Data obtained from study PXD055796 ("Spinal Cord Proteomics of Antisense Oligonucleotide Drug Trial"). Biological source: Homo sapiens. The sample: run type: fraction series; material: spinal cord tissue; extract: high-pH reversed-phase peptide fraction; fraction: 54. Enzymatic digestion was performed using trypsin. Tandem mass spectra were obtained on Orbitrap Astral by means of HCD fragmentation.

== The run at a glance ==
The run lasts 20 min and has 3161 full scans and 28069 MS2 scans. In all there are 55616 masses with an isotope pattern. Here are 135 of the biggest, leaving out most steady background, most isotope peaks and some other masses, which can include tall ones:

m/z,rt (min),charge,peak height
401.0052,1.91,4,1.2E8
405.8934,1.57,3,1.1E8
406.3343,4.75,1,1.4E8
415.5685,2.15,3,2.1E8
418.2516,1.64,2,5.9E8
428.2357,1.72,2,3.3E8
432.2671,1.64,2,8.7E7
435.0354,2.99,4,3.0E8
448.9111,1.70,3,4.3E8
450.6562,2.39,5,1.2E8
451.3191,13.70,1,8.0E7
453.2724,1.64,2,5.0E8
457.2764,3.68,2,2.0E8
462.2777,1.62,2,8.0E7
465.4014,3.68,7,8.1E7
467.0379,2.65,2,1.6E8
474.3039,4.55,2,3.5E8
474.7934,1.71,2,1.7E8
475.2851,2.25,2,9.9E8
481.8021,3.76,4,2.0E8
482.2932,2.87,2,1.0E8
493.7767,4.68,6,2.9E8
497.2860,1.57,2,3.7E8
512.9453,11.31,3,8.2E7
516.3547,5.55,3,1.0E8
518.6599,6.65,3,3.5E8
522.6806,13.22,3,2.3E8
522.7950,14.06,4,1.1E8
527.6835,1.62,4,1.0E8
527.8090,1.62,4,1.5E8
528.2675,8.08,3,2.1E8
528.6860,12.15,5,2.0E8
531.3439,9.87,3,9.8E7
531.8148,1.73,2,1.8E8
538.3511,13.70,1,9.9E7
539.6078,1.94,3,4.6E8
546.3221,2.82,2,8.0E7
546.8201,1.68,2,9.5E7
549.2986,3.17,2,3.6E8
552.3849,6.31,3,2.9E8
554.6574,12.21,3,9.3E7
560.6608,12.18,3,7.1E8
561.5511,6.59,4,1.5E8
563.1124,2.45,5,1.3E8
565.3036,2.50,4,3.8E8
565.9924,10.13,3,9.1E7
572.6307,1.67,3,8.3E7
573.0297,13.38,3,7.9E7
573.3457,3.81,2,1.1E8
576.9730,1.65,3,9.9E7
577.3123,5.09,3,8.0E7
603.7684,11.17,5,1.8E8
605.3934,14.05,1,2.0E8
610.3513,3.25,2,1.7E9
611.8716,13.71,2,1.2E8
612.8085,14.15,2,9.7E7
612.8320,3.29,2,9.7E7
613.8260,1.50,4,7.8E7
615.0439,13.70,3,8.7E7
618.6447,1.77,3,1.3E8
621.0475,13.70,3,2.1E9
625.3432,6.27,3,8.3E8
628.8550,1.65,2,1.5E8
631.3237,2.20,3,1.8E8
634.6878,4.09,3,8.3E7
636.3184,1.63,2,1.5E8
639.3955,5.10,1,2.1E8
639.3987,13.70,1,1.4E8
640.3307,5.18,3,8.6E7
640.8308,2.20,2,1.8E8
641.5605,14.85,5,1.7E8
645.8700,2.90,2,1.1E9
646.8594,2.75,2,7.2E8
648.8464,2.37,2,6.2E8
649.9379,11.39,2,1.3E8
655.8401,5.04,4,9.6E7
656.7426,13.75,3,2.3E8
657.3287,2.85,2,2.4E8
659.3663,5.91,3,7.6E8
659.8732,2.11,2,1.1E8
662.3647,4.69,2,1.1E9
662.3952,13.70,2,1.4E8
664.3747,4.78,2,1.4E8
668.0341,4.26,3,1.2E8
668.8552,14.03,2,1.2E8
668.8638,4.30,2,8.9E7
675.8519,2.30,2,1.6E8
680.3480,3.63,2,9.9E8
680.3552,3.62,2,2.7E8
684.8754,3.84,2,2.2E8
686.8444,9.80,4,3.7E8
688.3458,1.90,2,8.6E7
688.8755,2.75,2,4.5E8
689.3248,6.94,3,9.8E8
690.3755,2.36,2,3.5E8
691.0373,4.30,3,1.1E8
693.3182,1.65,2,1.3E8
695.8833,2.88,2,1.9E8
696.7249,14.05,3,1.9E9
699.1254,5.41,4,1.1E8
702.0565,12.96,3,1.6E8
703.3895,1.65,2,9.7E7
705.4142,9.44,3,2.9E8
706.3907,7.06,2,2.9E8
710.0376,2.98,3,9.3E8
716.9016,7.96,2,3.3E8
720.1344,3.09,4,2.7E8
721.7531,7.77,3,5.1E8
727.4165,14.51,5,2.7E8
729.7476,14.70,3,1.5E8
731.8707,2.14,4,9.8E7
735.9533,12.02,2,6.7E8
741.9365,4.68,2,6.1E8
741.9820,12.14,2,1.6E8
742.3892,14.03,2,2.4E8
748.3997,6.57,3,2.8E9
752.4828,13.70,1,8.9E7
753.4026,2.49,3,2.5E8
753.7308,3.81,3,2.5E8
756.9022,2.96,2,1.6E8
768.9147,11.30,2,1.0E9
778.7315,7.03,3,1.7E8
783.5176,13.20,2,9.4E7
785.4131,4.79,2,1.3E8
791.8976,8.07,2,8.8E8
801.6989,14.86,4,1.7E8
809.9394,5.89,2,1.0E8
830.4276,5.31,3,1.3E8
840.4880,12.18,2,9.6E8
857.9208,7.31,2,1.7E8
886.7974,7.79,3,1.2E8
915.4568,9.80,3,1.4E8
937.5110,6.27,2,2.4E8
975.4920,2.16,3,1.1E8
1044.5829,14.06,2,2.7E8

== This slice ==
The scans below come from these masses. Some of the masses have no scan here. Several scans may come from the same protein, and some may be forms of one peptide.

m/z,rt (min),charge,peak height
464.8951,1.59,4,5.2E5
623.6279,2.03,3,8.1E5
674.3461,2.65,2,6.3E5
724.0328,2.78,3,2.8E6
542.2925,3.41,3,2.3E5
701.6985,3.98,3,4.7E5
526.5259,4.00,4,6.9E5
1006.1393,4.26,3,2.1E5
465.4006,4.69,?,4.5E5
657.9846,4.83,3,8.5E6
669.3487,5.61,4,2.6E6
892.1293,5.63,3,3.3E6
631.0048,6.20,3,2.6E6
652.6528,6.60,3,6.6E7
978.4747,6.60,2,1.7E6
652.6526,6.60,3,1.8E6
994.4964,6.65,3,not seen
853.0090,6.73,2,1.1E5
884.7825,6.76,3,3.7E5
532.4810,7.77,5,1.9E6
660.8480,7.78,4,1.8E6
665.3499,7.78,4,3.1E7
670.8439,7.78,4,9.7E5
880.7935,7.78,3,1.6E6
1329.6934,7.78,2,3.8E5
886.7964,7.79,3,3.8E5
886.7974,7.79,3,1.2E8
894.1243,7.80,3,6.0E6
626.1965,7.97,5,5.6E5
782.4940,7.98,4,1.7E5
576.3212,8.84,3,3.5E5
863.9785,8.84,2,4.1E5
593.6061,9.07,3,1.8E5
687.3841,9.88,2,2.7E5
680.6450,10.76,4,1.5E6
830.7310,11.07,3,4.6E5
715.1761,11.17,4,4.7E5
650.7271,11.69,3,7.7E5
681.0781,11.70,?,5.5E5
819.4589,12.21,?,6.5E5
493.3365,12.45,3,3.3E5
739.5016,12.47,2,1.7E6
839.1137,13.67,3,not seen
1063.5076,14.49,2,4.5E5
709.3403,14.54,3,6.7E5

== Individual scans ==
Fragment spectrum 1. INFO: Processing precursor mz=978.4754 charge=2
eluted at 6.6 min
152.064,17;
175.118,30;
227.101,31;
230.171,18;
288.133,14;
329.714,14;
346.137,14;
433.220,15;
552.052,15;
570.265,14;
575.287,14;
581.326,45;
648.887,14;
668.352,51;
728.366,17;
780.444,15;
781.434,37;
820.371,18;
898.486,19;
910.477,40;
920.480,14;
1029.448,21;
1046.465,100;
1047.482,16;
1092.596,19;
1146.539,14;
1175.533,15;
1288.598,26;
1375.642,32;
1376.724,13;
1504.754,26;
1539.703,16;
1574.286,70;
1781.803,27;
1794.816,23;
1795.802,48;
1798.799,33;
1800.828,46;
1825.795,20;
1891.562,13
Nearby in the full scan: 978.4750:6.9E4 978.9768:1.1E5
Assignments:
175.118 y1 +R
575.287 y5
820.371 y7 +MN
1046.465 y9 +PE
1175.533 y10 +E
1288.598 y11 +L
1375.642 y12 +S
581.326 b2 +[+304.2071]-FE
668.352 b3 +S
781.434 b4 +L
910.477 b5 +E
1781.803 b13
1029.448 y9-NH3
227.101 EP internal
Best hit: [+304.2071]-FESLEPEMNNQASR
Certainty: near certain

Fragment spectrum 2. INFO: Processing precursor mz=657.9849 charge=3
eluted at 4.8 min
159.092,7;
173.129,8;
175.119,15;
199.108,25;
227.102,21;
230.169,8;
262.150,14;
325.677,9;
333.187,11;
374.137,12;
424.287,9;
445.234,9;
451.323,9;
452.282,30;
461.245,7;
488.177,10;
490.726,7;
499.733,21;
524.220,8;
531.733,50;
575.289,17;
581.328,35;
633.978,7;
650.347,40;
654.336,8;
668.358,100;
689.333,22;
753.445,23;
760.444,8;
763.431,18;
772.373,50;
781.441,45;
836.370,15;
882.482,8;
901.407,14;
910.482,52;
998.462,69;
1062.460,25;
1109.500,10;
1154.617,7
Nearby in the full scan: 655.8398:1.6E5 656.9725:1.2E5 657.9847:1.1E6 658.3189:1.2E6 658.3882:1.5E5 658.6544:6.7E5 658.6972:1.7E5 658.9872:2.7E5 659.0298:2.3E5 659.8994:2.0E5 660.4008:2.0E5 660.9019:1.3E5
Relative to scan 1, the neutral mass is about 16.00 Da heavier. Recurring here: scan 1's b2, b3, b4, b5, y1 and y5. Moved by the same mass: that scan's y7 to 836.370, y9 to 1062.460.
Assignments:
175.119 y1 +R
262.150 y2 +S
333.187 y3 +A
461.245 y4 +Q
575.289 y5 +N
689.333 y6 +N
836.370 y7 +M[+15.9949]
1062.460 y9 +PE
531.733 y9++
452.282 b1 +[+304.2071]-F
581.328 b2 +E
668.358 b3 +S
781.441 b4 +L
910.482 b5 +E
772.373 y7-CH4SO
901.407 y8-CH4SO
998.462 y9-CH4SO
499.733 y9-CH4SO++
650.347 b3-H2O
763.431 b4-H2O
424.287 a1
753.445 a4
882.482 a5
199.108 EP-CO internal
227.102 EP internal
374.137 PEM[+15.9949] internal
488.177 PEM[+15.9949]N internal
Best hit: [+304.2071]-FESLEPEM[+15.9949]NNQASR
Certainty: near certain

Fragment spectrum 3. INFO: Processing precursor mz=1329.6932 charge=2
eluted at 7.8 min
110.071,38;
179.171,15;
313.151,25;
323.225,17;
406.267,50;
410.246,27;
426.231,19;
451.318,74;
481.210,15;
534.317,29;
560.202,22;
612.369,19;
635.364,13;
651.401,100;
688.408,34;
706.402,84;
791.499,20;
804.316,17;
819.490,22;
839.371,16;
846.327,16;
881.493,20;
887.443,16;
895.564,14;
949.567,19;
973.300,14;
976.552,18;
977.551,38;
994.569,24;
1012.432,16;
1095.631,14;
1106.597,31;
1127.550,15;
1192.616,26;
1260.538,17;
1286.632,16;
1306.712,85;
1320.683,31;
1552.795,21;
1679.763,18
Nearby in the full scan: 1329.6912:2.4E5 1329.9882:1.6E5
Assignments:
451.318 y1 +K[+304.2071]
651.401 y3 +AE
881.493 y5 +TE
994.569 y6 +L
1095.631 y7 +T
1306.712 y9 +PN
1552.795 y11 +DM
406.267 b1 +[+304.2071]-T
534.317 b2 +Q
635.364 b3 +T
706.402 b4 +A
819.490 b5 +I
977.551 b7 +AS
1106.597 b8 +E
976.552 y6-H2O
1192.616 y8-NH3
688.408 b4-H2O
1320.683 precursor-H2O++
313.151 PNT internal
426.231 PNTL internal
Best hit: [+304.2071]-TQTAIASEDMPNTLTEAEK[+304.2071]
Certainty: near certain

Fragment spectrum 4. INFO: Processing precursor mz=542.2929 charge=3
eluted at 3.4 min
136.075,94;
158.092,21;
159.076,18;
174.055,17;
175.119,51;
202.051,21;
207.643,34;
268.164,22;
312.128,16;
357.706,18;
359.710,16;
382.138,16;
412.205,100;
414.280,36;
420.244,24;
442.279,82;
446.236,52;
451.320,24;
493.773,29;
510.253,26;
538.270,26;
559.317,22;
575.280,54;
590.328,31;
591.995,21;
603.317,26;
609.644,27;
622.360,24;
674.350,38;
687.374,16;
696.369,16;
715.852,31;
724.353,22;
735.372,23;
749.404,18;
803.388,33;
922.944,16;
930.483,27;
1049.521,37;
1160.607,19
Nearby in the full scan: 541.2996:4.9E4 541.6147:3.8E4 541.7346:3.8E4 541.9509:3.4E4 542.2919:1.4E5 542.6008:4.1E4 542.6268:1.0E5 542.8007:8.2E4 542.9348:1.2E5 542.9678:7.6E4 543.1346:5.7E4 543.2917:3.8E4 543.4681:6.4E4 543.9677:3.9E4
Assignments:
175.119 y1 +R
1049.521 y9
603.317 y10++ +R
420.244 b1 +[+304.2071]-N[+0.9840]
158.092 y1-NH3
559.317 b2-NH3
687.374 b3-H2O
538.270 b7-H2O++
Best hit: [+304.2071]-N[+0.9840]RETASELLMR
Certainty: toss-up

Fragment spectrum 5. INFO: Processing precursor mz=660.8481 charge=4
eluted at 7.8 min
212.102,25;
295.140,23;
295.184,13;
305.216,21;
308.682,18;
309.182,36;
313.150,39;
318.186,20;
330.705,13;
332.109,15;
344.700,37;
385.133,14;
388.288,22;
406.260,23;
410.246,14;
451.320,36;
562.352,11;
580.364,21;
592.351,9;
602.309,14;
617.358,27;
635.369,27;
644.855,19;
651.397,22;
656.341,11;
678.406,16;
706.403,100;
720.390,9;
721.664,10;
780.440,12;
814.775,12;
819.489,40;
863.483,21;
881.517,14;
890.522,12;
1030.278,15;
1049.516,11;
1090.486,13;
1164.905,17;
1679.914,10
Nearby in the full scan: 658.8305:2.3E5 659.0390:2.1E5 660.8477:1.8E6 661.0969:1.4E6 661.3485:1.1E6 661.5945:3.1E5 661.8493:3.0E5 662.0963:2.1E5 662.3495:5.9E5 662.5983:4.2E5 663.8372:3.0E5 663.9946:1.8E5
Compared with scan 3, the neutral mass is about 18.01 Da lighter. The peaks in common include that scan's b1, b3, b4, b5, y1 and y3. Shifted by that mass: scan 3's y5 to 863.483.
Assignments:
451.320 y1 +K[+304.2071]
580.364 y2 +E
651.397 y3 +A
780.440 y4 +E
863.483 y5 +T[-18.0106]
644.855 y9++
406.260 b1 +[+304.2071]-T
635.369 b3 +QT
706.403 b4 +A
819.489 b5 +I
890.522 b6 +A
562.352 y2-H2O
617.358 b3-H2O
678.406 a4
656.341 precursor-H2O++++
212.102 PN internal
295.140 PNT-H2O internal
313.150 PNT internal
332.109 SED internal
305.216 intact tag
Best hit: [+304.2071]-TQTAIASEDMPNTLT[-18.0106]EAEK[+304.2071]
Certainty: likely
Other possibilities: [+304.2071]-TQTAIASEDMPNT[-18.0106]LTEAEK[+304.2071] (long shot); [+304.2071]-TQTAIAS[-18.0106]EDMPNTLTEAEK[+304.2071] (long shot)

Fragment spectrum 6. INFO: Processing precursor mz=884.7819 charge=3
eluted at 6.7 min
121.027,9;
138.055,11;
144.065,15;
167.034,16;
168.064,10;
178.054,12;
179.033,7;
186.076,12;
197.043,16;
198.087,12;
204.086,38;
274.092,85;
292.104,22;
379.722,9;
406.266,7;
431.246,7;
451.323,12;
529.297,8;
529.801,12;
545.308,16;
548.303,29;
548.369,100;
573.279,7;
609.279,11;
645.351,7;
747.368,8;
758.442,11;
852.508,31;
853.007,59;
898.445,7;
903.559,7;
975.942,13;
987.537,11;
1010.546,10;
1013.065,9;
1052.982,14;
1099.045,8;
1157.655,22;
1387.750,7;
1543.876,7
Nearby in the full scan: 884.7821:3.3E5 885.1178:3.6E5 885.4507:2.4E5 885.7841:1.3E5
Assignments:
451.323 y1 +K[+304.2071]
548.369 y2 +P
548.303 b2 +[+304.2071]-EN
645.351 b3 +P
758.442 b4 +L
987.537 b6 +TQ
1157.655 b8 +AV
406.266 a1
138.055 HexNAc fragment
144.065 HexNAc fragment
168.064 HexNAc-2H2O
186.076 HexNAc-H2O
204.086 HexNAc
274.092 NeuAc-H2O
292.104 NeuAc
853.007 Y0++
Best hit: [+304.2071]-ENPLT[+947.3230]QAVPK[+304.2071]
Certainty: very likely

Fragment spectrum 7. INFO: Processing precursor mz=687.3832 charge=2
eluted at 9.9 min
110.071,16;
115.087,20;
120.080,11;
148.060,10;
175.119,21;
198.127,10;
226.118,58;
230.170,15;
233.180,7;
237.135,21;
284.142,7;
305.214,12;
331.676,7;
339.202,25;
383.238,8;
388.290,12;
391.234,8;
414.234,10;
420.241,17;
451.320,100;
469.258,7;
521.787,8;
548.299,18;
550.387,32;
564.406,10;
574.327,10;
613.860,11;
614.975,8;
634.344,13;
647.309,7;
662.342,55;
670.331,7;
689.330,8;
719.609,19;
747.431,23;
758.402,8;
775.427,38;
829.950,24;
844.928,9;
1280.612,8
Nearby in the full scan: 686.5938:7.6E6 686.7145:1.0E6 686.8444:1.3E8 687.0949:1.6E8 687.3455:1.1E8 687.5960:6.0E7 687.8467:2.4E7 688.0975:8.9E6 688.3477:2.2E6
Assignments:
148.060 y1 +E
420.241 b1 +[+304.2071]-D
548.299 b2 +Q
662.342 b3 +N
775.427 b4 +L
758.402 b4-NH3
634.344 a3
747.431 a4
339.202 LPQ internal
305.214 intact tag
Best hit: [+304.2071]-DQNLPQILE
Certainty: near certain

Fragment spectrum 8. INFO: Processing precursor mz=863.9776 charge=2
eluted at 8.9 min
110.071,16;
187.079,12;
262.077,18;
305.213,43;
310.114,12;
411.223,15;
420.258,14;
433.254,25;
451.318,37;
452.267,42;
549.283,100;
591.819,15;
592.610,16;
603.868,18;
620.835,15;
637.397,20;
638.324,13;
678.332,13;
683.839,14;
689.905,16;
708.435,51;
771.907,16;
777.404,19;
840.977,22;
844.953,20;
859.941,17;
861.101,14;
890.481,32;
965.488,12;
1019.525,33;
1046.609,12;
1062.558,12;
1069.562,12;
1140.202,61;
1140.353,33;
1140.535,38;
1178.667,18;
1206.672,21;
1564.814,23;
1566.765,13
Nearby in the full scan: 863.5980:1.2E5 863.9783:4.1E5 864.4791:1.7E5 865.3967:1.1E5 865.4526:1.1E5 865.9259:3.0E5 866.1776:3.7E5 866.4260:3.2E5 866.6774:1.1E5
Assignments:
451.318 y1 +K[+304.2071]
637.397 y2 +W
708.435 y3 +A
1178.667 y7
549.283 b2 +[+304.2071]-EN[+0.9840]
678.332 b3 +E
777.404 b4 +V
890.481 b5 +L
1019.525 b6 +E
305.213 intact tag
Best hit: [+304.2071]-EN[+0.9840]EVLEAWK[+304.2071]
Certainty: near certain

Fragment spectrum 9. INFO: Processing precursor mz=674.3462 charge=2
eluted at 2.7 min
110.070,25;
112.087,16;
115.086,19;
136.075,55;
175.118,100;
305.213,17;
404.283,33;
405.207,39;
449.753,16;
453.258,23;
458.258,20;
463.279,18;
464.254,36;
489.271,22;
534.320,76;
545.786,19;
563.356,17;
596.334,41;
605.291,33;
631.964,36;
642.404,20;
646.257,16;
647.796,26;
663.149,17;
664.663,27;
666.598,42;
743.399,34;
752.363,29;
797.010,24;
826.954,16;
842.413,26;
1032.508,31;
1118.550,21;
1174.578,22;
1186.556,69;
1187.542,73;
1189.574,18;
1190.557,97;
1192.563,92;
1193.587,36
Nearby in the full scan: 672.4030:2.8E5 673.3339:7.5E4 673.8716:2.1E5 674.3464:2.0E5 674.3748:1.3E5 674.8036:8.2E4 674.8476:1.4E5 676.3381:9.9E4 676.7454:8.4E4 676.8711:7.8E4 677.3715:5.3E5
Assignments:
175.118 y1 +R
405.207 y3 +TE
605.291 y5 +AE
752.363 y6 +F
596.334 b2 +[+304.2071]-QY
743.399 b3 +F
112.087 immonium R-NH3
136.075 immonium Y
305.213 intact tag
Best hit: [+304.2071]-QYFAETER
Certainty: very likely

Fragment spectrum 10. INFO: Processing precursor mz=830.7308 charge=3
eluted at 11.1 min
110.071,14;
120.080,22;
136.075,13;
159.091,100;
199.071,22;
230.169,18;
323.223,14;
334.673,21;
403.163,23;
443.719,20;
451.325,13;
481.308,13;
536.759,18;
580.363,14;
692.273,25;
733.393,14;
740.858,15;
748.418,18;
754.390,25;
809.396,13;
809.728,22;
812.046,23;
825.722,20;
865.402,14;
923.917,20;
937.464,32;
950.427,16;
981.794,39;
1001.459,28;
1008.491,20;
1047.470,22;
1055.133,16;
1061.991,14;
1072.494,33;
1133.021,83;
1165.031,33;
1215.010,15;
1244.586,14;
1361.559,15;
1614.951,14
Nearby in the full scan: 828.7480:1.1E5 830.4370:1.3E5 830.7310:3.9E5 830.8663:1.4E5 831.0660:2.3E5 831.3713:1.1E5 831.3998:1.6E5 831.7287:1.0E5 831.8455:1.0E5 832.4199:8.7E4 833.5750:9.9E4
Assignments:
451.325 y1 +K[+304.2071]
580.363 y2 +E
1001.459 b6
1072.494 b7 +A
937.464 b6-CH4SO
1008.491 b7-CH4SO
809.396 precursor-CH4SO+++
120.080 immonium F
159.091 immonium W
809.728 precursor-CH4SO+++ M+1
Best hit: [+304.2071]-M[+15.9949]FSEADAC[+57.0215]ELWIDEK[+304.2071] with a sodium ion in place of a proton (+21.982 Da); the site is not settled
Certainty: toss-up

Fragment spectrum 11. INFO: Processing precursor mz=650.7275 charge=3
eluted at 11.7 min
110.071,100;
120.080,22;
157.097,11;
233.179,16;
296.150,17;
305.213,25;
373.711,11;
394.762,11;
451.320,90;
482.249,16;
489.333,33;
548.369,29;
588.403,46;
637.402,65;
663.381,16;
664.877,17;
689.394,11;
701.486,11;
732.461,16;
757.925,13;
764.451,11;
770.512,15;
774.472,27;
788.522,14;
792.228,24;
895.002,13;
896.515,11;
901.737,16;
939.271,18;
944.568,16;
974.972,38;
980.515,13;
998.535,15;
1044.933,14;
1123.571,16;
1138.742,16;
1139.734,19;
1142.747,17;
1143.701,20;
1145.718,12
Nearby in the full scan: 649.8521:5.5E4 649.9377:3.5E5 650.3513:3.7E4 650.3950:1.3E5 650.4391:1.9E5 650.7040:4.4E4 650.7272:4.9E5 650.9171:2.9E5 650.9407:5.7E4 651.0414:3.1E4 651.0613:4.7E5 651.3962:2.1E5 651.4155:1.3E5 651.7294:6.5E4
Assignments:
451.320 y1 +K[+304.2071]
637.402 y2 +W
774.472 y3 +H
489.333 b2 +[+304.2071]-LA
588.403 b3 +V
701.486 b4 +L
788.522 b5 +S
757.925 y11-H2O++
770.512 b5-H2O
944.568 b7-H2O
110.071 immonium H
305.213 intact tag
Best hit: [+304.2071]-LAVLSSSLTHWK[+304.2071]
Certainty: near certain

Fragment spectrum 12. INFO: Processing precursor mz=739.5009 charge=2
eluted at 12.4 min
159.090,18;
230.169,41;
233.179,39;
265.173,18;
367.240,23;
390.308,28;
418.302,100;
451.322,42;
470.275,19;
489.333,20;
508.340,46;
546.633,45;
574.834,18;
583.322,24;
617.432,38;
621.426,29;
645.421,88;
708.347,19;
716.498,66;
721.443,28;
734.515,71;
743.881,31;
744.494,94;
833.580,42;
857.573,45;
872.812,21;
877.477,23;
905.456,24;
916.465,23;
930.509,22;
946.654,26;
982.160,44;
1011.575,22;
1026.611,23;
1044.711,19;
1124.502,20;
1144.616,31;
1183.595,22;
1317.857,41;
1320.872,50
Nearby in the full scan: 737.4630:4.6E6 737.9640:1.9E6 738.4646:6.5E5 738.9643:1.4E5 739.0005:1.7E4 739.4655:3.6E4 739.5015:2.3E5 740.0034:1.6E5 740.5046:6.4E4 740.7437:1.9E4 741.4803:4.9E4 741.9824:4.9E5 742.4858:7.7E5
Assignments:
451.322 y1 +K[+304.2071]
508.340 y2 +G
621.426 y3 +L
734.515 y4 +I
833.580 y5 +V
946.654 y6 +L
418.302 b1 +[+304.2071]-I
645.421 b3 +NL
744.494 b4 +V
857.573 b5 +I
716.498 y4-H2O
390.308 a1
617.432 a3
Best hit: [+304.2071]-INLVILGK[+304.2071]
Certainty: near certain

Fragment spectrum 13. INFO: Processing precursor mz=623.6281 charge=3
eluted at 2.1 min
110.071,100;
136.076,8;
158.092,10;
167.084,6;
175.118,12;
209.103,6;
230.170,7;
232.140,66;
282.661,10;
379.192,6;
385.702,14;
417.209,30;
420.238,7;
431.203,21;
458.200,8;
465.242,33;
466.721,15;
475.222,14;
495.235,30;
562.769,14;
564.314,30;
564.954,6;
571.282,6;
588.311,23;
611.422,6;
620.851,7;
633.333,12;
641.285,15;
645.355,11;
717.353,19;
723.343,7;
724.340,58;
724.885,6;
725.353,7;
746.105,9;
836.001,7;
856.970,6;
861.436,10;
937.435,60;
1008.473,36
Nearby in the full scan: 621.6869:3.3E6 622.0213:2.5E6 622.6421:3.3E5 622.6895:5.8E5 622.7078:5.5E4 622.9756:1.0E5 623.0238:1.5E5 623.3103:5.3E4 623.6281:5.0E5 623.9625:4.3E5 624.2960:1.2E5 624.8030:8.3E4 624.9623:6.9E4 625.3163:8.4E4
Assignments:
175.118 y1 +R
232.140 y2 +G
475.222 y5 +GAD
588.311 y6 +L
717.353 y7 +E
937.435 y9 +GY
1008.473 y10 +A
465.242 b1 +[+304.2071]-C[+57.0215]
564.314 b2 +V
724.340 b3 +C[+57.0215]
431.203 b4++ +H
466.721 b5++ +A
495.235 b6++ +G
641.285 b8++ +YE
158.092 y1-NH3
458.200 y5-NH3
571.282 y6-NH3
209.103 HA internal
110.071 immonium H
136.076 immonium Y
Best hit: [+304.2071]-C[+57.0215]VC[+57.0215]HAGYELGADGR
Certainty: near certain

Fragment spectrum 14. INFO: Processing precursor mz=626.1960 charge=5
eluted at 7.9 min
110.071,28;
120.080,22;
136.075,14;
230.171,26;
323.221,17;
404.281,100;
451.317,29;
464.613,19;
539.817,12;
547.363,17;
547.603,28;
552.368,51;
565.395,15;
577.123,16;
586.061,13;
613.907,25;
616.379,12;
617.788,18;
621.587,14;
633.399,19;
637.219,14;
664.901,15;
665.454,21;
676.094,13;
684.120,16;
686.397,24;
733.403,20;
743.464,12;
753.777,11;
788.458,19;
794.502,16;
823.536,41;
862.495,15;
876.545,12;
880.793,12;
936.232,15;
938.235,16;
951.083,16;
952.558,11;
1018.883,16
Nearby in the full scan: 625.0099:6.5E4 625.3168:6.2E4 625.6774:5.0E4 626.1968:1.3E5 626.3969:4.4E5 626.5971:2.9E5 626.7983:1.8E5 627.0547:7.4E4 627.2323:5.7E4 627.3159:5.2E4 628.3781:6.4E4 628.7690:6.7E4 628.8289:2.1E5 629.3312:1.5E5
Assignments:
451.317 y1 +K[+304.2071]
552.368 y2 +T
665.454 y3 +I
539.817 y6++ +HFE
686.397 y9++ +PPV
951.083 y11++ +PK[+304.2071]
404.281 b1 +[+304.2071]-V
794.502 b5
613.907 b6++ +K[+304.2071]
586.061 b8+++ +PK[+304.2071]
823.536 PPPVK[+304.2071] internal
110.071 immonium H
120.080 immonium F
Best hit: [+304.2071]-VPPPVK[+304.2071]PK[+304.2071]PPVHFEITK[+304.2071]
Certainty: near certain

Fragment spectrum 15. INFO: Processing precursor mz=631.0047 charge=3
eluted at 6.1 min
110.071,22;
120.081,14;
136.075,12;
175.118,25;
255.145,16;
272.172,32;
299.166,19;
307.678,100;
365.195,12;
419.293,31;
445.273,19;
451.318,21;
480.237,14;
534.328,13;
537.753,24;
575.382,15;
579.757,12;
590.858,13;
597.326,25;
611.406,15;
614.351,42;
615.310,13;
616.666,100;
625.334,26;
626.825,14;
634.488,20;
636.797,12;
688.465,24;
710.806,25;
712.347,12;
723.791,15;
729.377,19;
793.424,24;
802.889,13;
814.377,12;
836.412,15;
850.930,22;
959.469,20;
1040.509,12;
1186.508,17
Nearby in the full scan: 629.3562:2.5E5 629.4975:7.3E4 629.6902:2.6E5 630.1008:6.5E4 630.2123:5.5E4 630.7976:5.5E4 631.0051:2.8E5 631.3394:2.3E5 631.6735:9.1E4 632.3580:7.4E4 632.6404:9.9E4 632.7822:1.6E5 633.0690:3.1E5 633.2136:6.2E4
Assignments:
175.118 y1 +R
272.172 y2 +P
614.351 y4 +WR
307.678 y4++
729.377 y5 +D
365.195 y5++
959.469 y7 +TE
480.237 y7++
537.753 y8++ +D
575.382 b2 +[+304.2071]-R[+0.9840]L
688.465 b3 +I
255.145 y2-NH3
597.326 y4-NH3
299.166 y4-NH3++
712.347 y5-NH3
1186.508 y9-NH3
625.334 precursor-NH3+++
Best hit: [+304.2071]-R[+0.9840]LIEDTEDWRPR
Certainty: very likely

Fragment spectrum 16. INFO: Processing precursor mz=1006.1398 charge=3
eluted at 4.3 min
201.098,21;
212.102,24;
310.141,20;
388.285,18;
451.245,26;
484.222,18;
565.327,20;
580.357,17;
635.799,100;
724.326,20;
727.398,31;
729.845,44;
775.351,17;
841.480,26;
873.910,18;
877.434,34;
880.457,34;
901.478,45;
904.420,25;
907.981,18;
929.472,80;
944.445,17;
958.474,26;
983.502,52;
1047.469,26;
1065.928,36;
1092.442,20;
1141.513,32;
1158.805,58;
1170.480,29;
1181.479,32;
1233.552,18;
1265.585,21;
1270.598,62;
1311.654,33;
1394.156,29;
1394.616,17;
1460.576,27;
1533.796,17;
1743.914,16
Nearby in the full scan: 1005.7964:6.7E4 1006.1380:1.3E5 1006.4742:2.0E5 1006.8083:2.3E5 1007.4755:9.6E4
Assignments:
580.357 y2 +EK[+304.2071]
727.398 y3 +M[+15.9949]
944.445 y5 +GC[+57.0215]
873.910 y11++
929.472 b6
1270.598 b9 +PED
635.799 b9++
901.478 a6
724.326 PEDWPV internal
Best hit: [+304.2071]-TQSGNHPEDWPVYQEGC[+57.0215]M[+15.9949]EK[+304.2071]
Certainty: very likely

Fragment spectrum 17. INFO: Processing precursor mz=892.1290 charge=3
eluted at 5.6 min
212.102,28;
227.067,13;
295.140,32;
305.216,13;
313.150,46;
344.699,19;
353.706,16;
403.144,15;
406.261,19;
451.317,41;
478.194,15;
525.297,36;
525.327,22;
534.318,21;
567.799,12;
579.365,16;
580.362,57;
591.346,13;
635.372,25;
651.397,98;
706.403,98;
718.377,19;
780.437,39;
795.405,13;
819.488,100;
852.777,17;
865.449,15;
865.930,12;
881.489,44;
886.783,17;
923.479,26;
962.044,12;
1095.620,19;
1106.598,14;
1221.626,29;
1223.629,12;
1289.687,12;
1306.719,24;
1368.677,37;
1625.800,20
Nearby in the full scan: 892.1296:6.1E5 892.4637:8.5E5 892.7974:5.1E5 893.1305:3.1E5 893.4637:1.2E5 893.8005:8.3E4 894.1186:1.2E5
Compared with scan 3, the neutral mass is about 15.99 Da heavier. Shared peaks include that scan's b4, b5, b8, y1, y3, y5, y7 and y9.
Assignments:
451.317 y1 +K[+304.2071]
580.362 y2 +E
651.397 y3 +A
780.437 y4 +E
881.489 y5 +T
1095.620 y7 +TL
1306.719 y9 +PN
406.261 b1 +[+304.2071]-T
534.318 b2 +Q
635.372 b3 +T
706.403 b4 +A
819.488 b5 +I
1106.598 b8 +ASE
1221.626 b9 +D
1289.687 y9-NH3
718.377 y10-H2O++
212.102 PN internal
295.140 PNT-H2O internal
313.150 PNT internal
403.144 ASED internal
305.216 intact tag
Best hit: [+304.2071]-TQTAIASEDM[+15.9949]PNTLTEAEK[+304.2071]
Certainty: near certain

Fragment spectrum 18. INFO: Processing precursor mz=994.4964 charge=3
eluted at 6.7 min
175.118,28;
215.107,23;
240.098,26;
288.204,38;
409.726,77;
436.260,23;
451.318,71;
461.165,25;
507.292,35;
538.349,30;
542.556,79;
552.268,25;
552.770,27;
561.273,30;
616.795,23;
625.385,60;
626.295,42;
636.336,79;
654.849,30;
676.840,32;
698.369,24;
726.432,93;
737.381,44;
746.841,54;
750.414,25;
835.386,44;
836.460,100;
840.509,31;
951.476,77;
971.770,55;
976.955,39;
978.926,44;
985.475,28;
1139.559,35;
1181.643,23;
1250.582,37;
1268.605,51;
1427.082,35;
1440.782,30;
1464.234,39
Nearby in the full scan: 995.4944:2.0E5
Assignments:
451.318 y1 +K[+304.2071]
538.349 y2 +S
625.385 y3 +S
726.432 y4 +T
436.260 b1 +[+304.2071]-M
507.292 b2 +A
636.336 b3 +E
737.381 b4 +T
836.460 b5 +V
951.476 b6 +D
1139.559 b8 +TS
1268.605 b9 +E
1250.582 b9-H2O
Best hit: [+304.2071]-MAETVDTSEMVN[+0.9840]GATEQRTSSK[+304.2071]
Certainty: toss-up
Other possibilities: [+304.2071]-MAETVDTSEMVNGATEQRTSSK[+304.2071] at M+1 (long shot); [+304.2071]-MAETVDTSEMVNGATEQ[+0.9840]RTSSK[+304.2071] (long shot)

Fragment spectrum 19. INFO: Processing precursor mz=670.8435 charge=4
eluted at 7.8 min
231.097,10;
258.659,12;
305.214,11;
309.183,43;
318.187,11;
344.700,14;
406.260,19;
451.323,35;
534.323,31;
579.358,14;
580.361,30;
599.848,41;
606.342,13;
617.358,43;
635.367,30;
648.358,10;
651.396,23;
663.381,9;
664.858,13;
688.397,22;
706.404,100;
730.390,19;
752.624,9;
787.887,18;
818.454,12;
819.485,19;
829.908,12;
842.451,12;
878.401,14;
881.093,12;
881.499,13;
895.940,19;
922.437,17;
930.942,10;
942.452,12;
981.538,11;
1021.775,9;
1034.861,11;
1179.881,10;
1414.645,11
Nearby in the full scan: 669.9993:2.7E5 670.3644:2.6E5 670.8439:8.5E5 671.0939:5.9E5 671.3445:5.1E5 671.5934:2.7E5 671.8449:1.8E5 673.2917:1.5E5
Relative to scan 3, the neutral mass is about 21.97 Da heavier. Shared peaks include that scan's b1, b2, b3, b4, b5, y1 and y3.
Assignments:
451.323 y1 +K[+304.2071]
580.361 y2 +E
651.396 y3 +A
664.858 y9++
787.887 y11++ +DM
895.940 y13++ +SE
406.260 b1 +[+304.2071]-T
534.323 b2 +Q
635.367 b3 +T
706.404 b4 +A
819.485 b5 +I
922.437 y14-H2O++
617.358 b3-H2O
688.397 b4-H2O
305.214 intact tag
Best hit: [+304.2071]-TQTAIASEDMPNTLTEAEK[+304.2071] with a sodium ion in place of a proton (+21.982 Da); the site is not settled
Certainty: very likely

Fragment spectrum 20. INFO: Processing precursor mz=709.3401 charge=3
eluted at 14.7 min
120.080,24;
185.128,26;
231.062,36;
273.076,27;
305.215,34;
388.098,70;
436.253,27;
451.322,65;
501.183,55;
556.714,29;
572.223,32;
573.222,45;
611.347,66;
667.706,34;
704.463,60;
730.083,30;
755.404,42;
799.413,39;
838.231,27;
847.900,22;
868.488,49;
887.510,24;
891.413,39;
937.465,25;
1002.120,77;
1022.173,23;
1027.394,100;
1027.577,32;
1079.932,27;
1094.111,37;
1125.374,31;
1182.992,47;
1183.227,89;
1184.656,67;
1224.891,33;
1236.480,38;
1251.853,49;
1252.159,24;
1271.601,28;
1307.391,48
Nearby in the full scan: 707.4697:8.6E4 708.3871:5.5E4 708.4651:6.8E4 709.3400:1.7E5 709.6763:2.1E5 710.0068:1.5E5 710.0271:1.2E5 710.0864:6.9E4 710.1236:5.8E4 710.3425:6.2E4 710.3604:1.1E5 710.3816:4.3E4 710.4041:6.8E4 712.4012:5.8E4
Assignments:
451.322 y1 +K[+304.2071]
611.347 y2 +C[+57.0215]
799.413 y4 +GM
1271.601 y9
273.076 b2 +[+42.0106]-DD
388.098 b3 +D
501.183 b4 +I
572.223 b5 +A
305.215 intact tag
Best hit: [+42.0106]-DDDIAALVVDNGSGMC[+57.0215]K[+304.2071]
Certainty: near certain

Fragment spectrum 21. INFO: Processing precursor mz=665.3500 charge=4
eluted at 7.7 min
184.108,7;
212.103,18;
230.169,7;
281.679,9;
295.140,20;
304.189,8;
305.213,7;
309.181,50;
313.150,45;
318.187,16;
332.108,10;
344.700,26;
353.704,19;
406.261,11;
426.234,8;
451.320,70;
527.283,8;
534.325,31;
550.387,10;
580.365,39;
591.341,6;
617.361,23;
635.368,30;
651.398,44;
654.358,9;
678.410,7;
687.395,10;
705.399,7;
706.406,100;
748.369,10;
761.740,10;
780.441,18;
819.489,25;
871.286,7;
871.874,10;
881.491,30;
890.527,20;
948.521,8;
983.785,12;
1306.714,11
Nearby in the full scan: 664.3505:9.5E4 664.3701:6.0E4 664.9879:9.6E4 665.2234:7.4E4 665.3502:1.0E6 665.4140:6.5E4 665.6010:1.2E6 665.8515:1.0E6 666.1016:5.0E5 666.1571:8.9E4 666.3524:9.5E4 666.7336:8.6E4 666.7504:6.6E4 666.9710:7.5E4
Same neutral mass as scan 3, at another charge and at about the same time. The peaks in common include that scan's b2, b3, b4, b5, y1, y3, y5 and y9.
Assignments:
451.320 y1 +K[+304.2071]
580.365 y2 +E
651.398 y3 +A
780.441 y4 +E
881.491 y5 +T
1306.714 y9
406.261 b1 +[+304.2071]-T
534.325 b2 +Q
635.368 b3 +T
706.406 b4 +A
819.489 b5 +I
890.527 b6 +A
281.679 y2-H2O++
617.361 b3-H2O
678.410 a4
184.108 PN-CO internal
212.103 PN internal
295.140 PNT-H2O internal
313.150 PNT internal
332.108 SED internal
426.234 PNTL internal
527.283 PNTLT internal
305.213 intact tag
Best hit: [+304.2071]-TQTAIASEDMPNTLTEAEK[+304.2071]
Certainty: near certain

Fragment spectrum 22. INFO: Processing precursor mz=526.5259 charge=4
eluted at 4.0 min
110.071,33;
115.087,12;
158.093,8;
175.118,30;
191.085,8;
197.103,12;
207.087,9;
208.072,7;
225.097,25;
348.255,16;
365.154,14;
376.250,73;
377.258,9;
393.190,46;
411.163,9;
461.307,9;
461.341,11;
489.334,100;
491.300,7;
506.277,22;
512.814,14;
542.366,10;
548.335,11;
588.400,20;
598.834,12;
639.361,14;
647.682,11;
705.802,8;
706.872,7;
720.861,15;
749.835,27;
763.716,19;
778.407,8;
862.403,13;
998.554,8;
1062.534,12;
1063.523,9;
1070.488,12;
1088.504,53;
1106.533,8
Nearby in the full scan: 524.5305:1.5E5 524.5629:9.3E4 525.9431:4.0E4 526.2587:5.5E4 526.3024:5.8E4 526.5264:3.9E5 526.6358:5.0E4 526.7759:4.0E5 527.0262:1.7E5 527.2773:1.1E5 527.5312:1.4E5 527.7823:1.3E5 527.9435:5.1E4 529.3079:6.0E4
Assignments:
175.118 y1 +R
393.190 y3 +SM
506.277 y4 +I
376.250 b1 +[+304.2071]-A
489.334 b2 +L
588.400 b3 +V
998.554 b7
720.861 b11++
158.093 y1-NH3
862.403 y7-NH3
1088.504 y9-NH3
749.835 y13-NH3++
348.255 a1
461.341 a2
197.103 SH-CO internal
207.087 SH-H2O internal
225.097 SH internal
411.163 ADSH internal
110.071 immonium H
Best hit: [+304.2071]-ALVADSHPESER[+0.9840]ISMR
Certainty: very likely

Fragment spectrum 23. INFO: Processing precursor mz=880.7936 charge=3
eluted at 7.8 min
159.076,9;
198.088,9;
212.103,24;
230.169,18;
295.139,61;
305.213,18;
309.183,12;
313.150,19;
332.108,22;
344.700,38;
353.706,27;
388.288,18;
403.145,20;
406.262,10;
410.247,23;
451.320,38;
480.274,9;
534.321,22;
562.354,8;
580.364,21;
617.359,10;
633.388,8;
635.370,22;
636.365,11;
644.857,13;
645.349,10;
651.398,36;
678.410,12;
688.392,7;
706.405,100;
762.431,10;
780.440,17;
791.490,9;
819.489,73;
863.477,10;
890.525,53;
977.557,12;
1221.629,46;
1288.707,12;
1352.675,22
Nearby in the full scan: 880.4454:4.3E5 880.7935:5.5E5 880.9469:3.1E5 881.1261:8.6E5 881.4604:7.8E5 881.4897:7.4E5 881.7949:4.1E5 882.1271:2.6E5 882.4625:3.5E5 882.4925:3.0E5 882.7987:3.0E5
Against scan 21, this peptide measures about 18.01 Da lighter. Shared peaks include that scan's b3, b4, b5, b6, y1, y2, y3 and y4. Shifted by that mass: that scan's y5 to 863.477, y9 to 1288.707.
Assignments:
451.320 y1 +K[+304.2071]
580.364 y2 +E
651.398 y3 +A
780.440 y4 +E
863.477 y5 +T[-18.0106]
1288.707 y9
644.857 y9++
406.262 b1 +[+304.2071]-T
534.321 b2 +Q
635.370 b3 +T
706.405 b4 +A
819.489 b5 +I
890.525 b6 +A
977.557 b7 +S
1221.629 b9 +ED
1352.675 b10 +M
562.354 y2-H2O
633.388 y3-H2O
762.431 y4-H2O
480.274 y6-NH3++
617.359 b3-H2O
688.392 b4-H2O
678.410 a4
791.490 a5
159.076 AS internal
212.103 PN internal
295.139 PNT-H2O internal
313.150 PNT internal
332.108 SED internal
403.145 ASED internal
305.213 intact tag
Best hit: [+304.2071]-TQTAIASEDMPNTLT[-18.0106]EAEK[+304.2071]
Certainty: likely
Other possibilities: [+304.2071]-TQTAIASEDMPNT[-18.0106]LTEAEK[+304.2071] (long shot)

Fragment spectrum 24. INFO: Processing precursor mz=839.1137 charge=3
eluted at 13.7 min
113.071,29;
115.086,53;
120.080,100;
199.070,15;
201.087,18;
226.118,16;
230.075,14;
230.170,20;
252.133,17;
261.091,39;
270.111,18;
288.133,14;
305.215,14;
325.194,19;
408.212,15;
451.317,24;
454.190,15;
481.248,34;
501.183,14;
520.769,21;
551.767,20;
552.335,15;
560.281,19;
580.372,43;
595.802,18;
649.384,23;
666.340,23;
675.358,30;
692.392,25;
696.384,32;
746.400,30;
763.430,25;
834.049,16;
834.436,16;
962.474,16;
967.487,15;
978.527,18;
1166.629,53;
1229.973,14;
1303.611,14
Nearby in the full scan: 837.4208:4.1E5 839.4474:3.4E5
Assignments:
451.317 y1 +K[+304.2071]
580.372 y2 +E
967.487 y5 +EEE
675.358 y9++
696.384 b3 +[+304.2071]-LYD
1166.629 b7
692.392 y3-NH3
305.215 intact tag
Best hit: [+304.2071]-LYDLELDPTALEEEEK[+304.2071]
Certainty: very likely

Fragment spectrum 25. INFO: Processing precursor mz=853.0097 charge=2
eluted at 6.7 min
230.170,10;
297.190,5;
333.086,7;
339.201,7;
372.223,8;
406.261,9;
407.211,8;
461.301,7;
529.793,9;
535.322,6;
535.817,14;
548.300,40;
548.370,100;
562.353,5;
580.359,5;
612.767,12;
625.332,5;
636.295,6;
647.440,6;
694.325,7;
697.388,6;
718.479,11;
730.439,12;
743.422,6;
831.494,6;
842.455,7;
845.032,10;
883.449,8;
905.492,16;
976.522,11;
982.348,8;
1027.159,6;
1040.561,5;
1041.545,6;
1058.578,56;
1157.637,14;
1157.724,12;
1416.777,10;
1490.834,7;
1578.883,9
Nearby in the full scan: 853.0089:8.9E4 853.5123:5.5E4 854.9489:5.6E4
Assignments:
548.370 y2 +PK[+304.2071]
647.440 y3 +V
718.479 y4 +A
1157.724 y8
548.300 b2 +[+304.2071]-EN
1058.578 b7
1157.637 b8 +V
842.455 b5-NH3
1040.561 b7-H2O
1041.545 b7-NH3
406.261 a1
Best hit: [+304.2071]-ENPLTQAVPK[+304.2071]
Certainty: very likely

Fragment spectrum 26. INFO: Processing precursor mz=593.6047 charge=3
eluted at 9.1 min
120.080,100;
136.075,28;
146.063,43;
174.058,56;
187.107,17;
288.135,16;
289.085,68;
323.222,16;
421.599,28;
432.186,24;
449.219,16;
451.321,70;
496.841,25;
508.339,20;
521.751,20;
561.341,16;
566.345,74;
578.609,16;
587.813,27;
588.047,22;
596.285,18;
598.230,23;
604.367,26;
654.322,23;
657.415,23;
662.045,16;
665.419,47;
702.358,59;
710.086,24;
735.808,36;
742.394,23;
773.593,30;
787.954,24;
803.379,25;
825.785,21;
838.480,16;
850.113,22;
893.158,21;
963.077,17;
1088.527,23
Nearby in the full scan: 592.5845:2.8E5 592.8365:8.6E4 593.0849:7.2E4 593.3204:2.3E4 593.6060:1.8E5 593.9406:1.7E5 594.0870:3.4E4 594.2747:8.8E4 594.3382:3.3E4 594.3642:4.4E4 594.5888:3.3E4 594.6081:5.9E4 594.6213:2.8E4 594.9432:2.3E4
Assignments:
451.321 y1 +K[+304.2071]
566.345 y2 +D
665.419 y3 +V
702.358 y9++
803.379 y11++ +DS
174.058 b1 +[+42.0106]-M
289.085 b2 +D
146.063 a1
432.186 PGYN internal
120.080 immonium F
136.075 immonium Y
Best hit: [+42.0106]-MDSPGYNC[+57.0215]FVDK[+304.2071]
Certainty: near certain

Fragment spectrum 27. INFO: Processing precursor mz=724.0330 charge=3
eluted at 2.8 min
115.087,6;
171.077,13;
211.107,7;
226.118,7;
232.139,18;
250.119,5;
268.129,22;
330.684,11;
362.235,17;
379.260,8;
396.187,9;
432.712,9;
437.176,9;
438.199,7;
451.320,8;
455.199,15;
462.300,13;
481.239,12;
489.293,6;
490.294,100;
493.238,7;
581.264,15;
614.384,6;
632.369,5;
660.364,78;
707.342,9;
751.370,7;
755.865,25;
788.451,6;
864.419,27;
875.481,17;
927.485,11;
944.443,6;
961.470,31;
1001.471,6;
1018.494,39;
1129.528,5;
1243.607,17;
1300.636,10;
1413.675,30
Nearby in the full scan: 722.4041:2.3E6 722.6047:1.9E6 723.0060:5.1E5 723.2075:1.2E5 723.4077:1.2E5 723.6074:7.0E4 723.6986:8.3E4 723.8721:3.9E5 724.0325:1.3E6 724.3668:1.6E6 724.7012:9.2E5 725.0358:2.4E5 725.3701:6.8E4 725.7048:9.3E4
Assignments:
232.139 y2 +GR
581.264 y5 +GYE
751.370 y7 +GI
864.419 y8 +P[+15.9949]
432.712 y8++
961.470 y9 +P
481.239 y9++
1018.494 y10 +G
1243.607 y12 +PQ
1300.636 y13 +G
1413.675 y14 +P[+15.9949]
707.342 y14++
755.865 y15++ +P
362.235 b1 +[+304.2071]-G
490.294 b2 +Q
660.364 b4 +P[+15.9949]G
927.485 b7 +PP[+15.9949]G
944.443 y9-NH3
1001.471 y10-NH3
1129.528 y11-NH3
462.300 a2
632.369 a4
171.077 P[+15.9949]G internal
211.107 PP[+15.9949] internal
226.118 PQ internal
268.129 P[+15.9949]GP internal
396.187 QP[+15.9949]GP internal
438.199 P[+15.9949]GPP[+15.9949]G internal
493.238 PP[+15.9949]GPQ internal
Best hit: [+304.2071]-GQP[+15.9949]GPP[+15.9949]GPQGPP[+15.9949]GIGYEGR
Certainty: likely

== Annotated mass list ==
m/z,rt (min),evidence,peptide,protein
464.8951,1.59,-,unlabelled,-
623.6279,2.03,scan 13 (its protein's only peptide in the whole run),[+304.2071]-C[+57.0215]VC[+57.0215]HAGYELGADGR,MEGF6 (rests on one peptide)
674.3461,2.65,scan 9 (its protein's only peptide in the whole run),[+304.2071]-QYFAETER,GEMIN8 (rests on one peptide)
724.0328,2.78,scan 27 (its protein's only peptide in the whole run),[+304.2071]-GQP[+15.9949]GPP[+15.9949]GPQGPP[+15.9949]GIGYEGR (uncertain),"COL18A1, if the peptide is right (rests on one peptide)"
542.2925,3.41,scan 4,[+304.2071]-N[+0.9840]RETASELLMR (only a guess),"SPTBN1, if the peptide is right"
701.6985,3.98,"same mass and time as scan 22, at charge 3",[+304.2071]-ALVADSHPESER[+0.9840]ISMR,SPTBN1
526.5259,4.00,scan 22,[+304.2071]-ALVADSHPESER[+0.9840]ISMR,SPTBN1
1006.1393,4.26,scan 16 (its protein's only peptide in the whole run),[+304.2071]-TQSGNHPEDWPVYQEGC[+57.0215]M[+15.9949]EK[+304.2071],CD82 (rests on one peptide)
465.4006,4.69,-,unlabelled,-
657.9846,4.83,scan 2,[+304.2071]-FESLEPEM[+15.9949]NNQASR,SPTBN1
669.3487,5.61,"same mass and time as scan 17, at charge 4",[+304.2071]-TQTAIASEDM[+15.9949]PNTLTEAEK[+304.2071],SPTBN1
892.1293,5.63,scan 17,[+304.2071]-TQTAIASEDM[+15.9949]PNTLTEAEK[+304.2071],SPTBN1
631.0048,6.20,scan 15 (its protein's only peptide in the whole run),[+304.2071]-R[+0.9840]LIEDTEDWRPR,PDLIM5 (rests on one peptide)
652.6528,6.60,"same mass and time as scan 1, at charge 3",[+304.2071]-FESLEPEMNNQASR,SPTBN1
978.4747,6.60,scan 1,[+304.2071]-FESLEPEMNNQASR,SPTBN1
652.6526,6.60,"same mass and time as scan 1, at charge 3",[+304.2071]-FESLEPEMNNQASR,SPTBN1
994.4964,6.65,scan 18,[+304.2071]-MAETVDTSEMVN[+0.9840]GATEQRTSSK[+304.2071] (uncertain),SPTBN1
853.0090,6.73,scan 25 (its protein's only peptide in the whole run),[+304.2071]-ENPLTQAVPK[+304.2071],C7 (rests on one peptide)
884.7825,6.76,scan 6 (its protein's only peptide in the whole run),[+304.2071]-ENPLT[+947.3230]QAVPK[+304.2071],C7 (rests on one peptide)
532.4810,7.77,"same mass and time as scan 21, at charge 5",[+304.2071]-TQTAIASEDMPNTLTEAEK[+304.2071],SPTBN1
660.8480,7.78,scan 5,[+304.2071]-TQTAIASEDMPNTLT[-18.0106]EAEK[+304.2071] (site uncertain),SPTBN1
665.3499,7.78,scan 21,[+304.2071]-TQTAIASEDMPNTLTEAEK[+304.2071],SPTBN1
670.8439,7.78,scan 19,"[+304.2071]-TQTAIASEDMPNTLTEAEK[+304.2071], carrying a sodium ion in place of a proton (+21.982 Da) at an undetermined site",SPTBN1
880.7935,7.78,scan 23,[+304.2071]-TQTAIASEDMPNTLT[-18.0106]EAEK[+304.2071] (site uncertain),SPTBN1
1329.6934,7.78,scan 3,[+304.2071]-TQTAIASEDMPNTLTEAEK[+304.2071],SPTBN1
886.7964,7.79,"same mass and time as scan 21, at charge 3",[+304.2071]-TQTAIASEDMPNTLTEAEK[+304.2071],SPTBN1
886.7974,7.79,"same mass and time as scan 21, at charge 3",[+304.2071]-TQTAIASEDMPNTLTEAEK[+304.2071],SPTBN1
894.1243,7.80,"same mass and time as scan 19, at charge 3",[+304.2071]-TQTAIASEDMPNTLTEAEK[+304.2071] + a sodium ion in place of a proton (+21.982 Da) (site open),SPTBN1
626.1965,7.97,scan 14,[+304.2071]-VPPPVK[+304.2071]PK[+304.2071]PPVHFEITK[+304.2071],ARHGAP35
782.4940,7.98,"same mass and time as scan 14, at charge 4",[+304.2071]-VPPPVK[+304.2071]PK[+304.2071]PPVHFEITK[+304.2071],ARHGAP35
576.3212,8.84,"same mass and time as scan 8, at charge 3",[+304.2071]-EN[+0.9840]EVLEAWK[+304.2071],SPTBN1
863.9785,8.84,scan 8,[+304.2071]-EN[+0.9840]EVLEAWK[+304.2071],SPTBN1
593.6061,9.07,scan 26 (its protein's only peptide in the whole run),[+42.0106]-MDSPGYNC[+57.0215]FVDK[+304.2071],TBC1D24 (rests on one peptide)
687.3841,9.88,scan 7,[+304.2071]-DQNLPQILE,CNTNAP1
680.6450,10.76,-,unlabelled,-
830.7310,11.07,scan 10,[+304.2071]-M[+15.9949]FSEADAC[+57.0215]ELWIDEK[+304.2071] + a sodium ion in place of a proton (+21.982 Da) (site open) (only a guess),"SPTBN1, if the peptide is right"
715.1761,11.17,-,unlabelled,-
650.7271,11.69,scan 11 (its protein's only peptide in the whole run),[+304.2071]-LAVLSSSLTHWK[+304.2071],LAMTOR1 (rests on one peptide)
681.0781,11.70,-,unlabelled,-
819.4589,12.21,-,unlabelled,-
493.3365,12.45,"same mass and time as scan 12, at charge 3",[+304.2071]-INLVILGK[+304.2071],ARHGAP35
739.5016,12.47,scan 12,[+304.2071]-INLVILGK[+304.2071],ARHGAP35
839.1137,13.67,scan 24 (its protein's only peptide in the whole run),[+304.2071]-LYDLELDPTALEEEEK[+304.2071],TMC6 (rests on one peptide)
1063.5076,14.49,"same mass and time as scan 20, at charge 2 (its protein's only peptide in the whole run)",[+42.0106]-DDDIAALVVDNGSGMC[+57.0215]K[+304.2071],ACTB (rests on one peptide)
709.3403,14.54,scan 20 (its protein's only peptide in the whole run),[+42.0106]-DDDIAALVVDNGSGMC[+57.0215]K[+304.2071],ACTB (rests on one peptide)

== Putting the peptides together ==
- Scans 1, 2, 3, 5, 8, 17, 18, 19, 21, 22 and 23: 5 peptides of Spectrin beta chain, non-erythrocytic 1 (SPTBN1, Q01082). These scans cover residues 891-904, 1081-1099, 1657-1672, 1886-1894 and 2141-2162 of its 2364 residues. Scans 4 and 10 may belong here too.
- Scans 12 and 14: 2 peptides of Rho GTPase-activating protein 35 (ARHGAP35, Q9NRY4). These scans cover residues 598-605 and 1037-1053 of its 1499 residues.